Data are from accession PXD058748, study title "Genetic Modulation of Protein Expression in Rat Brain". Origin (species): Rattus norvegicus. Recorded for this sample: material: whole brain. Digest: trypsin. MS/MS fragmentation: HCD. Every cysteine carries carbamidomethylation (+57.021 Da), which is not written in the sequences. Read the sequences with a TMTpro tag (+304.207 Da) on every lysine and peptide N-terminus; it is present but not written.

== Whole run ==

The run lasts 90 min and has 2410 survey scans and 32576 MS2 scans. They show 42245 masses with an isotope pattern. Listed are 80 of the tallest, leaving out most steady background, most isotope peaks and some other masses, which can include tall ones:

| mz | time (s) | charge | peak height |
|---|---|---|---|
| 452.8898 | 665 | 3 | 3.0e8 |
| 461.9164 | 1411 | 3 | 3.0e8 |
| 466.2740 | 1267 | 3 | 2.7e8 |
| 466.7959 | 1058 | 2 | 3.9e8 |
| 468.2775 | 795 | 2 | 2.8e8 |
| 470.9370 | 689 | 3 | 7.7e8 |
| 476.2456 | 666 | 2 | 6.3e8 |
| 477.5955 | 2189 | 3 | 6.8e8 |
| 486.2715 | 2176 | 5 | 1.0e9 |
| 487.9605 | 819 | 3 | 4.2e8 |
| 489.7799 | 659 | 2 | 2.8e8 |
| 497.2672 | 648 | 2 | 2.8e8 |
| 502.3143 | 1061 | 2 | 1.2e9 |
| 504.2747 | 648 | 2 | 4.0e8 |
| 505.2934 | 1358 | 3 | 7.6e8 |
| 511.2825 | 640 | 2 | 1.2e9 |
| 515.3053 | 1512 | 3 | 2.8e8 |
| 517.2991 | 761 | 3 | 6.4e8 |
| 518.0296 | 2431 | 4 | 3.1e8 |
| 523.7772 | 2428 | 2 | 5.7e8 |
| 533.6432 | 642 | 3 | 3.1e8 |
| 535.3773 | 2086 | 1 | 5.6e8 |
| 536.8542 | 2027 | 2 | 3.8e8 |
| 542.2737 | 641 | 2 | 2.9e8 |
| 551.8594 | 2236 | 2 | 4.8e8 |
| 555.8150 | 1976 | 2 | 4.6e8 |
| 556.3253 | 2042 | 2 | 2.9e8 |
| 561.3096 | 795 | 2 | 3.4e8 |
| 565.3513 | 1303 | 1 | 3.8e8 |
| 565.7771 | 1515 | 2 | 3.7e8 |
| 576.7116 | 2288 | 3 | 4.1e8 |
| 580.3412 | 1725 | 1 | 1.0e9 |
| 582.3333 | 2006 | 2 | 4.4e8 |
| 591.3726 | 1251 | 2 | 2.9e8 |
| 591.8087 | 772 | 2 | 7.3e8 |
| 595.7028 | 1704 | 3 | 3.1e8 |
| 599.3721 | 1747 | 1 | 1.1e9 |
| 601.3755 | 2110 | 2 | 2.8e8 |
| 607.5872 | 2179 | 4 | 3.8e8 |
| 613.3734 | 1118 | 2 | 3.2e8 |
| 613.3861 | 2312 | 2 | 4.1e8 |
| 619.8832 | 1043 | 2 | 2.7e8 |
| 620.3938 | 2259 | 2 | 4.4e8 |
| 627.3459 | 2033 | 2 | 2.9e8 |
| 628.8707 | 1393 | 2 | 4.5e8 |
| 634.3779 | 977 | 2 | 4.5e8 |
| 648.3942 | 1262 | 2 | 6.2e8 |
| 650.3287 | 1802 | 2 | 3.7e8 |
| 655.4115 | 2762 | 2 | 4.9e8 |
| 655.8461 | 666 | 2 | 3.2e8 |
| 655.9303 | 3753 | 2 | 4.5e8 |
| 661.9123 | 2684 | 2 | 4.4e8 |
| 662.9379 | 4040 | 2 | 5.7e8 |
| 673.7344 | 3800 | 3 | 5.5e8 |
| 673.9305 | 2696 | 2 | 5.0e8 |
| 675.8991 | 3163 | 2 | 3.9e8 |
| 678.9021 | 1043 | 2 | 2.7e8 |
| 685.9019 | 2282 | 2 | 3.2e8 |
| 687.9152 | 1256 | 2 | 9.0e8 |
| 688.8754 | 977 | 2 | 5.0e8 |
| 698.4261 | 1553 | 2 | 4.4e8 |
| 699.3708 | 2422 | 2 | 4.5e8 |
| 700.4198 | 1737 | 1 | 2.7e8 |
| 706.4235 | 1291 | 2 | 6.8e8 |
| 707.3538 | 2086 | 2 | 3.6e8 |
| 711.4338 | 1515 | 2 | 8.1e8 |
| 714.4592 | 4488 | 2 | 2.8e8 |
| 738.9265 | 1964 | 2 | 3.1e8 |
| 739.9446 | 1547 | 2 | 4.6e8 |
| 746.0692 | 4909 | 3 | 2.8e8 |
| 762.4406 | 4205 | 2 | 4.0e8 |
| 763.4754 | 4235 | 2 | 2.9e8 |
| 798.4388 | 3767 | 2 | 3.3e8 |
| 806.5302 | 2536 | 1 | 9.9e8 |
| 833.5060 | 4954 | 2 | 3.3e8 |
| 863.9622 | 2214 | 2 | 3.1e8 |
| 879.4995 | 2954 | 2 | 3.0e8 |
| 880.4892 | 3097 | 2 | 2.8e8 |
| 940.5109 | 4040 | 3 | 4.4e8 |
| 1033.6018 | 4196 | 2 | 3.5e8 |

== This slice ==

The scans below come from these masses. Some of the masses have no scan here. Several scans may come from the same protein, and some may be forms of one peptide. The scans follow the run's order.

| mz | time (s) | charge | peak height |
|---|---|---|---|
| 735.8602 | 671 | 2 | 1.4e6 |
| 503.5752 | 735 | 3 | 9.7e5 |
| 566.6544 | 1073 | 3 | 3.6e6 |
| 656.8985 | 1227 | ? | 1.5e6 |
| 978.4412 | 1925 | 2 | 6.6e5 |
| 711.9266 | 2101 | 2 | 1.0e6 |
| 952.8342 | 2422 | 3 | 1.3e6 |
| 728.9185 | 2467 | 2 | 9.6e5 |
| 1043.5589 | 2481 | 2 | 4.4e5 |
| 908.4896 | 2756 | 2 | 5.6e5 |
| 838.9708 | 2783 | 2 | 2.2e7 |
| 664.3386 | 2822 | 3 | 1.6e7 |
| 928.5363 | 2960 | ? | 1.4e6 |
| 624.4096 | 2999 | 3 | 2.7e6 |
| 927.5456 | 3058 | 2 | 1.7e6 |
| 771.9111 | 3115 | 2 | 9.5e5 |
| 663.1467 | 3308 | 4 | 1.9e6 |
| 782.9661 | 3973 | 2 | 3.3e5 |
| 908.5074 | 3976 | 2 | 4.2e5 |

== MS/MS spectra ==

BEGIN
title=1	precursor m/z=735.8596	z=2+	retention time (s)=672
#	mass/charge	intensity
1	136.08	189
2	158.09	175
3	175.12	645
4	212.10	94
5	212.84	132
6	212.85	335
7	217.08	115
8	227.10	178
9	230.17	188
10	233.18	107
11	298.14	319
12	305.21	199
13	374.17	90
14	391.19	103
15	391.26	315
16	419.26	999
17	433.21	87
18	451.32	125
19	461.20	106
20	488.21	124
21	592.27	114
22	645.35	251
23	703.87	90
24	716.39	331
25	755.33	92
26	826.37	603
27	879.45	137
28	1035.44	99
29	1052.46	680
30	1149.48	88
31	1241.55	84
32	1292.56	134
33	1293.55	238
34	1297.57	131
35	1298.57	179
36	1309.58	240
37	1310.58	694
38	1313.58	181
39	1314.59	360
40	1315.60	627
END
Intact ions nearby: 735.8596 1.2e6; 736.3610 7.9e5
Identified fragments: y1 (175.12), y3 (391.19), y5 (592.27), y6 (755.33), y7 (826.37), y9 (1052.46), b1 (419.26), b3 (645.35), b4 (716.39), b5 (879.45), y1-NH3 (158.09), y3-NH3 (374.17), y4-NH3 (488.21), y9-NH3 (1035.44), a1 (391.26), internal SE (217.08), internal PE (227.10), internal PEA (298.14), internal PEAY (461.20), imm Y (136.08), tag ion (305.21)
Peptide matches:
1. NPEAYSNSER (99%)

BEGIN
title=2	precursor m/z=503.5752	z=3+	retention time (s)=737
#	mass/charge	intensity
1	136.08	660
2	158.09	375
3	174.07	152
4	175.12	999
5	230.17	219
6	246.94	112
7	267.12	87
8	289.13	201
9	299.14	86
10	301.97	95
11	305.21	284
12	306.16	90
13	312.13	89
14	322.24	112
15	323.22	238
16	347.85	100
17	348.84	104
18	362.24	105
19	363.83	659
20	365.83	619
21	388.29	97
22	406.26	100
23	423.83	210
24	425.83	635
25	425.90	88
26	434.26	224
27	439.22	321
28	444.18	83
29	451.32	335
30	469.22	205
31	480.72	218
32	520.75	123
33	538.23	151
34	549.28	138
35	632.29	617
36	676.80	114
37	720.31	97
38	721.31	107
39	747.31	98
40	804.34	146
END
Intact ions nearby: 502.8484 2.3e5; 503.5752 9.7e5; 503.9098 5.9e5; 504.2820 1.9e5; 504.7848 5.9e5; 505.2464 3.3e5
Identified fragments: y1 (175.12), y2 (306.16), y3 (469.22), y4 (632.29), y5 (747.31), y6 (804.34), y7++ (480.72), y8++ (538.23), b1 (434.26), b2 (549.28), b5++ (439.22), b6++ (520.75), y1-NH3 (158.09), y2-NH3 (289.13), a1 (406.26), internal DRGD (444.18), imm Y (136.08), tag ion (305.21)
Peptide matches:
1. EDRGDYYMR (99%)

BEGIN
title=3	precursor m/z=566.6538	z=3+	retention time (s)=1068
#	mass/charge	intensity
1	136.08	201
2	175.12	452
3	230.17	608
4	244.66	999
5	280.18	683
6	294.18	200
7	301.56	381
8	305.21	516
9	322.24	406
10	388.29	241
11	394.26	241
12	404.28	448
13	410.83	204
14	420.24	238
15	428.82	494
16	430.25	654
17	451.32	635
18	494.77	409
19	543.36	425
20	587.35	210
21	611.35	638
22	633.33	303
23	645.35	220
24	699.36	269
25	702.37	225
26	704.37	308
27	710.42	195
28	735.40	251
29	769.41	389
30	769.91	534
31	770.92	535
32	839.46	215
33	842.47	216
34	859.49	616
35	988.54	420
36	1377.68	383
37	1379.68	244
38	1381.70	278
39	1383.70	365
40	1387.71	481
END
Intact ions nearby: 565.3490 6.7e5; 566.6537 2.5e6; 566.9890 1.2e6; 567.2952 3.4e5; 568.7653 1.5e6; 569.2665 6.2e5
Identified fragments: y1 (451.32), y2 (611.35), y3 (710.42), y4 (839.46), b1 (404.28), b5 (859.49), b5++ (430.25), b6 (988.54), b6++ (494.77), b2-NH3 (543.36), b5-NH3 (842.47), tag ion (305.21)
Peptide matches:
1. VRPSDEVCK (99%)

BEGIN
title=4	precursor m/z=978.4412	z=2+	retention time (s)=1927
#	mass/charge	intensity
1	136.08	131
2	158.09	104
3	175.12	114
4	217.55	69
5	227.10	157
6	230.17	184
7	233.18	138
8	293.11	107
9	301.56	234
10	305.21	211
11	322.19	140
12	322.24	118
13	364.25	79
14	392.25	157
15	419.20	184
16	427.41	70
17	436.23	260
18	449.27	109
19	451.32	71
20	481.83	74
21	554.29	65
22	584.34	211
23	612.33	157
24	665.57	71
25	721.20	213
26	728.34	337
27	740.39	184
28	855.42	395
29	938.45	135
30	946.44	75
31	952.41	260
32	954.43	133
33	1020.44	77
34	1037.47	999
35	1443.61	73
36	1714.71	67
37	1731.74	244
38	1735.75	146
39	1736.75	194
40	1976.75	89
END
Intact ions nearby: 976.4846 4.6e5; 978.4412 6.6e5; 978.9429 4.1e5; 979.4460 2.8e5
Identified fragments: y1 (175.12), y2 (322.19), y3 (436.23), y5 (728.34), y7 (954.43), b1 (392.25), b2 (449.27), b3 (612.33), b4 (740.39), b5 (855.42), y1-NH3 (158.09), y3-NH3 (419.20), y8-CH4SO (1037.47), y11-CH4SO (1443.61), b6-CH4SO (938.45), a1 (364.25), a3 (584.34), precursor-CH4SO++ (946.44), imm Y (136.08), tag ion (305.21)
Peptide matches:
1. SGYQDM(ox)PEYENFR (99%)

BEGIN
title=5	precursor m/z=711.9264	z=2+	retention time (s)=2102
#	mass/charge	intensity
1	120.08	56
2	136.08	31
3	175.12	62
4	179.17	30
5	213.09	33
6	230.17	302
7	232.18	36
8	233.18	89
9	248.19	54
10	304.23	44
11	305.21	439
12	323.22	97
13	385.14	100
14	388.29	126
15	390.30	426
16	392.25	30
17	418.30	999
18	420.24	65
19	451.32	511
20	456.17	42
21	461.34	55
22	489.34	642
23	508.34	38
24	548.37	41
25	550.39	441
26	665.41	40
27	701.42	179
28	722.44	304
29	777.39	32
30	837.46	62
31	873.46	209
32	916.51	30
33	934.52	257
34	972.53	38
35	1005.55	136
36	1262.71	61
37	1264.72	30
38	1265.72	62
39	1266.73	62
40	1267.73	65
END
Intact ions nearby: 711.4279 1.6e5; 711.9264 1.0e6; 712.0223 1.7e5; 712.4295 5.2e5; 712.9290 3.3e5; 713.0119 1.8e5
Identified fragments: y1 (451.32), y2 (550.39), y3 (665.41), y4 (722.44), y5 (837.46), y6 (934.52), y7 (1005.55), b1 (418.30), b2 (489.34), b4 (701.42), b6 (873.46), b7 (972.53), y6-H2O (916.51), a1 (390.30), a2 (461.34), internal PD (213.09), internal PDGD (385.14), tag ion (305.21)
Peptide matches:
1. LAPDGDVK (99%)

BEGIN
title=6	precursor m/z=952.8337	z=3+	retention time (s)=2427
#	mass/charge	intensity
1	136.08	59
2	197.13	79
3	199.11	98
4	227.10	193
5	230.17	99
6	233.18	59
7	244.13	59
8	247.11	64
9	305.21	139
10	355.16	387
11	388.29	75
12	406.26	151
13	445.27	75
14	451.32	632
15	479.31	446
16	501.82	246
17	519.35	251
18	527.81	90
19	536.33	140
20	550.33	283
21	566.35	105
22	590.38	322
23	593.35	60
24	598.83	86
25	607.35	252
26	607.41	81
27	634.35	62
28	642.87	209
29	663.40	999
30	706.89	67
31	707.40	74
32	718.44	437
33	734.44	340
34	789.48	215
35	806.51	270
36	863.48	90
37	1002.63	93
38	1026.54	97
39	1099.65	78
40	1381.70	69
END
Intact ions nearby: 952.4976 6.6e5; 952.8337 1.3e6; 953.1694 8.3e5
Identified fragments: y1 (451.32), y2 (566.35), y3 (663.40), y4 (734.44), y5 (863.48), y6 (1026.54), b1 (406.26), b2 (519.35), b3 (590.38), b4 (718.44), b5 (789.48), b8-CH4SO (1099.65), internal PE-CO (199.11), internal PE (227.10), internal QPE (355.16), imm Y (136.08), tag ion (305.21)
Peptide matches:
1. TLAQAM(ox)LNNAQPEQYEAPDK (90%)

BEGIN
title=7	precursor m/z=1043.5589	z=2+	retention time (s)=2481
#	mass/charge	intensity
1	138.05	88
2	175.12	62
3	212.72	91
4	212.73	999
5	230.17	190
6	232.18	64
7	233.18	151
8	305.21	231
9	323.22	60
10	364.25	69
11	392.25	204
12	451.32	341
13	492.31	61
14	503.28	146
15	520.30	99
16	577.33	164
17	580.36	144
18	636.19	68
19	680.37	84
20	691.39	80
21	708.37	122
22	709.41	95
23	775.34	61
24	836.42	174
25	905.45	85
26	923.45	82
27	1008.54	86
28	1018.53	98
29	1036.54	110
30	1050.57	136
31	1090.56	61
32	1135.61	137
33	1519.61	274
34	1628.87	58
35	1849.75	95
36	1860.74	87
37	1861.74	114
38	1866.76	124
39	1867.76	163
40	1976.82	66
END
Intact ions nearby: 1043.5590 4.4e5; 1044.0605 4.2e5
Identified fragments: y1 (451.32), y2 (580.36), y3 (709.41), y6 (1050.57), b1 (392.25), b2 (520.30), b3 (577.33), b4 (708.37), b5 (836.42), b6 (923.45), b7 (1036.54), b8 (1135.61), y3-H2O (691.39), b2-NH3 (503.28), b6-H2O (905.45), b7-H2O (1018.53), a1 (364.25), a2 (492.31), a4 (680.37), a7 (1008.54), tag ion (305.21)
Peptide matches:
1. SQGMQSLVNQEEK (99%)

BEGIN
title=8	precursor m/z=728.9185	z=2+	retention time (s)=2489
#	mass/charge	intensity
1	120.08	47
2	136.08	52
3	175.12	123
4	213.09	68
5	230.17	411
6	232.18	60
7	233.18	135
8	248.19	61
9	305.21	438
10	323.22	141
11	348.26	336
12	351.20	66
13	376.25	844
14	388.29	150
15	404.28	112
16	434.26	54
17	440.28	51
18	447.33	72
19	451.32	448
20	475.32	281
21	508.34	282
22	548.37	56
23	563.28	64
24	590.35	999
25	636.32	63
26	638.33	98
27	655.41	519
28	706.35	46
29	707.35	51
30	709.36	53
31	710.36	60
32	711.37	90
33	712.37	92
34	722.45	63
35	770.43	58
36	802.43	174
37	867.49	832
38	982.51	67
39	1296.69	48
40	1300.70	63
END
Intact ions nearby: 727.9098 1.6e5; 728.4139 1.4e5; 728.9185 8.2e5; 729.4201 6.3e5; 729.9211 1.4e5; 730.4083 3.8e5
Identified fragments: y1 (451.32), y2 (508.34), y3 (655.41), y4 (770.43), y5 (867.49), y6 (982.51), b1 (376.25), b2 (475.32), b3 (590.35), b5 (802.43), a1 (348.26), a2 (447.33), internal DP (213.09), imm F (120.08), tag ion (305.21)
Peptide matches:
1. AVDPDFGK (99%)

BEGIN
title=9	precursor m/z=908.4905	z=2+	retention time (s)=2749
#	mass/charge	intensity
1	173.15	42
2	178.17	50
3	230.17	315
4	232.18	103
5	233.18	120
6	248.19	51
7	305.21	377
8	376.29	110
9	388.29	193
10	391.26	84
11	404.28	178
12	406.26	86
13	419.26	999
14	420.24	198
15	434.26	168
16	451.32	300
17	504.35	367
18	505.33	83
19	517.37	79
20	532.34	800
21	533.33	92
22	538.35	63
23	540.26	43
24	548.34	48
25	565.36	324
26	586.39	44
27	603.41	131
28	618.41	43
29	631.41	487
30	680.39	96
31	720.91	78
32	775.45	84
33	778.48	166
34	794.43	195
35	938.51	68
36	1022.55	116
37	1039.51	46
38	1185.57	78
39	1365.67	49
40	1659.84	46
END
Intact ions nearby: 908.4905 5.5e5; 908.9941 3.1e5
Identified fragments: y1 (451.32), y2 (565.36), y3 (680.39), y4 (794.43), y7 (1185.57), b1 (419.26), b2 (532.34), b3 (631.41), b4 (778.48), b6 (1022.55), b9 (1365.67), y2-NH3 (548.34), a1 (391.26), a2 (504.35), a3 (603.41), tag ion (305.21)
Peptide matches:
1. NLVFEDNDNK (99%)

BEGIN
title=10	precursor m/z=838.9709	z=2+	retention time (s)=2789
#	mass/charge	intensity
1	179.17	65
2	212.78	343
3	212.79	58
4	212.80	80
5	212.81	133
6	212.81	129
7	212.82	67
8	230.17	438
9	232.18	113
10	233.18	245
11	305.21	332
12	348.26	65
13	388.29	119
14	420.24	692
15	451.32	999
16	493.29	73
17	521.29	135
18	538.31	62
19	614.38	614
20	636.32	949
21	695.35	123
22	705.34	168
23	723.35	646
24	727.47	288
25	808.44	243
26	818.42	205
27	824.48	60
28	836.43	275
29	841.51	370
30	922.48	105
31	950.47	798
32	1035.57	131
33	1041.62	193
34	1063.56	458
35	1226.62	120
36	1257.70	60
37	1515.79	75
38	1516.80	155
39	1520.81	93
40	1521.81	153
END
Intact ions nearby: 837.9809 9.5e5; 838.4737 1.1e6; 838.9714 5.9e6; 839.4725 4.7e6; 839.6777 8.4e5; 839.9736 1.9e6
Identified fragments: y1 (451.32), y2 (614.38), y3 (727.47), y4 (841.51), y6 (1041.62), y8 (1257.70), b1 (420.24), b2 (521.29), b3 (636.32), b4 (723.35), b5 (836.43), b6 (950.47), b7 (1063.56), b8 (1226.62), y4-NH3 (824.48), b4-H2O (705.34), b5-H2O (818.42), a2 (493.29), a4 (695.35), a5 (808.44), a6 (922.48), a7 (1035.57), tag ion (305.21)
Peptide matches:
1. DTDSINLYK (99%)

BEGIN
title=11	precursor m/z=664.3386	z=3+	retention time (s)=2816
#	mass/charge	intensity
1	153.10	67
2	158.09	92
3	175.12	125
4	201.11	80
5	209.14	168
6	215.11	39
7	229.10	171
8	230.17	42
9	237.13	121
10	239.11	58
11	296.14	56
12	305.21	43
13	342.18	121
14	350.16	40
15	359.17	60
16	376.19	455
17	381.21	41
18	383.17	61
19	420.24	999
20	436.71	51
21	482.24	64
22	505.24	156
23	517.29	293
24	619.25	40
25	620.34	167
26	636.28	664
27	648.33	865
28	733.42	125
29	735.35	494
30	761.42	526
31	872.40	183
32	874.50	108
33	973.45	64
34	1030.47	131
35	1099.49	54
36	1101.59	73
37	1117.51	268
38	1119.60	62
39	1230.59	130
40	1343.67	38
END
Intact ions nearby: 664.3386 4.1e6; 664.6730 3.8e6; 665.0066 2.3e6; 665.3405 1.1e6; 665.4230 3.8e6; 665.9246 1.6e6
Identified fragments: y1 (175.12), y4 (376.19), y5 (505.24), y6 (636.28), y7 (735.35), y8 (872.40), y8++ (436.71), y9 (973.45), y10 (1030.47), y11 (1117.51), y12 (1230.59), y13 (1343.67), b1 (420.24), b2 (517.29), b3 (648.33), b4 (761.42), b5 (874.50), b8 (1119.60), y1-NH3 (158.09), y2-NH3 (215.11), y4-NH3 (359.17), y6-NH3 (619.25), y11-H2O (1099.49), b8-H2O (1101.59), a3 (620.34), a4 (733.42), internal PM-CO (201.11), internal HV-CO (209.14), internal PM (229.10), internal HV (237.13), internal TH (239.11), internal GTH (296.14), internal PML (342.18), internal SGTH (383.17), tag ion (305.21)
Peptide matches:
1. DPMLLSGTHVMEGSGR (99%)

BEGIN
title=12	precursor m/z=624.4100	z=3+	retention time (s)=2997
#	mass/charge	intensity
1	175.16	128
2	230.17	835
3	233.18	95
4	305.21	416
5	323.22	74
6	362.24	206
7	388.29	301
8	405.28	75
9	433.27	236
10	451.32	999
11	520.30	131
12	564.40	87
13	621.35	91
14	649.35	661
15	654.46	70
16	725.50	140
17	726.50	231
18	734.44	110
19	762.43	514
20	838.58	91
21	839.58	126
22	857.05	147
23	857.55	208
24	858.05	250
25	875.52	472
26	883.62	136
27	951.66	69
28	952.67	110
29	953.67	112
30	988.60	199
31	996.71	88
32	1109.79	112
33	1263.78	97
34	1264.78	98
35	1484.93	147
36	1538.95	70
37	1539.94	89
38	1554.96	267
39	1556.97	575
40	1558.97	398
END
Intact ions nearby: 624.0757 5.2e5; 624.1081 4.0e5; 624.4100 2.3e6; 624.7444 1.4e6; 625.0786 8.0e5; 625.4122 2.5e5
Identified fragments: y1 (451.32), y2 (883.62), y3 (996.71), y4 (1109.79), b1 (362.24), b2 (433.27), b3 (520.30), b4 (649.35), b5 (762.43), b6 (875.52), b7 (988.60), a2 (405.28), a4 (621.35), a5 (734.44), tag ion (305.21)
Peptide matches:
1. GASEILLKK (50%)
2. GASEIILKK (50%)

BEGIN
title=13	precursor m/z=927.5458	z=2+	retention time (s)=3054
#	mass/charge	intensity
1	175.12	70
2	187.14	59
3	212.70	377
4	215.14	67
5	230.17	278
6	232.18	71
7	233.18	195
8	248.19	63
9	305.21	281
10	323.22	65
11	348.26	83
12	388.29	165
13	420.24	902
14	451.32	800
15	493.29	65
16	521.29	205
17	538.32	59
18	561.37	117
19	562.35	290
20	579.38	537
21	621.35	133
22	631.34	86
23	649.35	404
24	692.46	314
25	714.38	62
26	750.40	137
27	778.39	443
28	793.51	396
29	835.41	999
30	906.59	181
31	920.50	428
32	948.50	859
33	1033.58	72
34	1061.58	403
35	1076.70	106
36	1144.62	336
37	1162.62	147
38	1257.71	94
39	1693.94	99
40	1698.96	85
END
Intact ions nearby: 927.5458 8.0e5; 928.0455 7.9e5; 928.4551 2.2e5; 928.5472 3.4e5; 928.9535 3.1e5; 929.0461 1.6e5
Identified fragments: y1 (451.32), y2 (579.38), y3 (692.46), y4 (793.51), y5 (906.59), y7 (1076.70), b1 (420.24), b2 (521.29), b3 (649.35), b4 (778.39), b5 (835.41), b6 (948.50), b7 (1061.58), b8 (1162.62), y2-H2O (561.37), y2-NH3 (562.35), b3-H2O (631.34), b8-H2O (1144.62), b9-H2O (1257.71), a2 (493.29), a3 (621.35), a4 (750.40), a6 (920.50), a7 (1033.58), internal IT-CO (187.14), internal IT (215.14), tag ion (305.21)
Peptide matches:
1. DTQEGIITIQK (99%)

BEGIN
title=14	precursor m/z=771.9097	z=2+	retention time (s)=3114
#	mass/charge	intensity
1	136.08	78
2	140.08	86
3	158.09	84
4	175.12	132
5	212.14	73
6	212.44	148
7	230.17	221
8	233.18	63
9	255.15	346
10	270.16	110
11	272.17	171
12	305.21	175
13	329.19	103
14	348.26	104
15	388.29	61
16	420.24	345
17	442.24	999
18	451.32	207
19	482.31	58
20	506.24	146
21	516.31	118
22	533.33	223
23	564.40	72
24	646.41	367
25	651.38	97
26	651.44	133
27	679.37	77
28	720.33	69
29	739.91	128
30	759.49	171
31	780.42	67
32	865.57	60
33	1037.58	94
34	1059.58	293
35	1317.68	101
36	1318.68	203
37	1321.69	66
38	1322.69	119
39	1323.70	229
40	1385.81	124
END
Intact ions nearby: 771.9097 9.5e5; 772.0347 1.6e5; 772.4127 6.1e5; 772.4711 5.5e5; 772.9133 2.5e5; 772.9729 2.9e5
Identified fragments: y1 (175.12), y2 (272.17), y4 (506.24), b1 (420.24), b2 (533.33), b3 (646.41), b4 (759.49), b6 (1037.58), y1-NH3 (158.09), y2-NH3 (255.15), y4-CH4SO (442.24), y6-CH4SO (720.33), y9-CH4SO (1059.58), precursor-CH4SO++ (739.91), imm Y (136.08), tag ion (305.21)
Peptide matches:
1. DLLIYDSM(ox)PR (99%)

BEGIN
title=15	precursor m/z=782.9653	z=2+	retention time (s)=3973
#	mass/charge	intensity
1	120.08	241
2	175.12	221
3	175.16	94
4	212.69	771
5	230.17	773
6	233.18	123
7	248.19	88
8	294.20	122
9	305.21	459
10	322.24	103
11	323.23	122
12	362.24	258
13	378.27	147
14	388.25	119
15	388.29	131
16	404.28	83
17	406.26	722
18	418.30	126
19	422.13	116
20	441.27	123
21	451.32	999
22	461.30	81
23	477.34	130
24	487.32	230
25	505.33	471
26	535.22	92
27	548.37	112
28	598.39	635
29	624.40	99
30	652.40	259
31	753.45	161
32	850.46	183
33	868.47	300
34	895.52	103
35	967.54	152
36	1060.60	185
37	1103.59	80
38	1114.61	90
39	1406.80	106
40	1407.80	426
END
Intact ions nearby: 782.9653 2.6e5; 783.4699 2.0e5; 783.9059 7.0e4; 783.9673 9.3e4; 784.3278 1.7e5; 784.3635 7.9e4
Identified fragments: y1 (451.32), y2 (598.39), y6 (1060.60), b1 (406.26), b2 (505.33), b3 (652.40), b5 (868.47), b6 (967.54), b7 (1114.61), y5-H2O (895.52), b2-H2O (487.32), b5-H2O (850.46), a1 (378.27), a2 (477.34), a3 (624.40), imm F (120.08), tag ion (305.21)
Peptide matches:
1. TVFESVFK (99%)

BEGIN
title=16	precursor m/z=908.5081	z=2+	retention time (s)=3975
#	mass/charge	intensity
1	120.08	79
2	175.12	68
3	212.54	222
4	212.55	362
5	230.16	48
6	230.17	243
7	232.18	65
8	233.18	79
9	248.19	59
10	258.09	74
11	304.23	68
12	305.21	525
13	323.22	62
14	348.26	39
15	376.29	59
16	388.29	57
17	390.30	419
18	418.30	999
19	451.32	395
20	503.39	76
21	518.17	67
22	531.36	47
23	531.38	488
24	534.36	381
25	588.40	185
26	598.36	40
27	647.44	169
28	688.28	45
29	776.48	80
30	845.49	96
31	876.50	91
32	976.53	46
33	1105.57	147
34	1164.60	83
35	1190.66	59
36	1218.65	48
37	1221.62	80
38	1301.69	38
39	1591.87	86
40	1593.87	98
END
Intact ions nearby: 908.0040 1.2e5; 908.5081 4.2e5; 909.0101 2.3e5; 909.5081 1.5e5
Identified fragments: y1 (451.32), y2 (598.36), b1 (418.30), b2 (531.38), b3 (588.40), b5 (845.49), b6 (976.53), b7 (1105.57), b8 (1218.65), y2-CH4SO (534.36), y3-CH4SO (647.44), y4-CH4SO (776.48), y7-CH4SO (1164.60), y8-CH4SO (1221.62), b9-CH4SO (1301.69), a1 (390.30), a2 (503.39), a8 (1190.66), precursor-CH4SO++ (876.50), internal PC (258.09), internal PCME (518.17), tag ion (305.21)
Peptide matches:
1. LLGPCMEIM(ox)K (99%)

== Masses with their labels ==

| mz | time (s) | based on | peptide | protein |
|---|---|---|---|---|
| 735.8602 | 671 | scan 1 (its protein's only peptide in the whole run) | NPEAYSNSER | Xylb (rests on one peptide) |
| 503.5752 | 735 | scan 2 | EDRGDYYMR | Cd48 |
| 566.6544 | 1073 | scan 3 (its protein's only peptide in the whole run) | VRPSDEVCK | Cbs (rests on one peptide) |
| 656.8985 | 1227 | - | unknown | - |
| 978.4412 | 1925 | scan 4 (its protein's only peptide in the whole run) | SGYQDM(ox)PEYENFR | Sec23a (rests on one peptide) |
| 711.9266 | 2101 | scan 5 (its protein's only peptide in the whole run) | LAPDGDVK | Sh3pxd2b (rests on one peptide) |
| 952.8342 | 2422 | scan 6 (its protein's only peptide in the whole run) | TLAQAM(ox)LNNAQPEQYEAPDK | Tnpo1 (rests on one peptide) |
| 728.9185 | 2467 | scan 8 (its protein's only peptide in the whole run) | AVDPDFGK | Cdh12 (rests on one peptide) |
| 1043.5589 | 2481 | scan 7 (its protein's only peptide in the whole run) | SQGMQSLVNQEEK | R3hcc1 (rests on one peptide) |
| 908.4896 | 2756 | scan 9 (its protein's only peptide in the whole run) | NLVFEDNDNK | Pkp2 (rests on one peptide) |
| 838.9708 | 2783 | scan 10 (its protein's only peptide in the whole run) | DTDSINLYK | Xpo1 (rests on one peptide) |
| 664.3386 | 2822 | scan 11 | DPMLLSGTHVMEGSGR | Atp2b3 (or a close relative) |
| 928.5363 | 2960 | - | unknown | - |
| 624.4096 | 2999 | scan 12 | GASEILLKK (I or L uncertain) | Atp2b3 (or a close relative) |
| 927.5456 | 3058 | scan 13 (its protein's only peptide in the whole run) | DTQEGIITIQK | Cdh7 (rests on one peptide) |
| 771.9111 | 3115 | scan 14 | DLLIYDSM(ox)PR | Sntb1 |
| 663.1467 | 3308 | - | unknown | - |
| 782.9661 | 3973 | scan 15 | TVFESVFK | Cd48 |
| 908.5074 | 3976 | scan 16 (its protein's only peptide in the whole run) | LLGPCMEIM(ox)K | Prkar2b (rests on one peptide) |

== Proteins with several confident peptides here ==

- Scans 2 and 15: 2 peptides of CD48 antigen (Cd48, P10252). These scans cover residues 74-81 and 101-109 of its 240 residues.
- Scans 11 and 12: 2 peptides of Plasma membrane calcium-transporting ATPase 3 (Atp2b3, Q64568). These scans cover residues 258-273 and 600-608 of its 1258 residues. Each could also come from a close relative.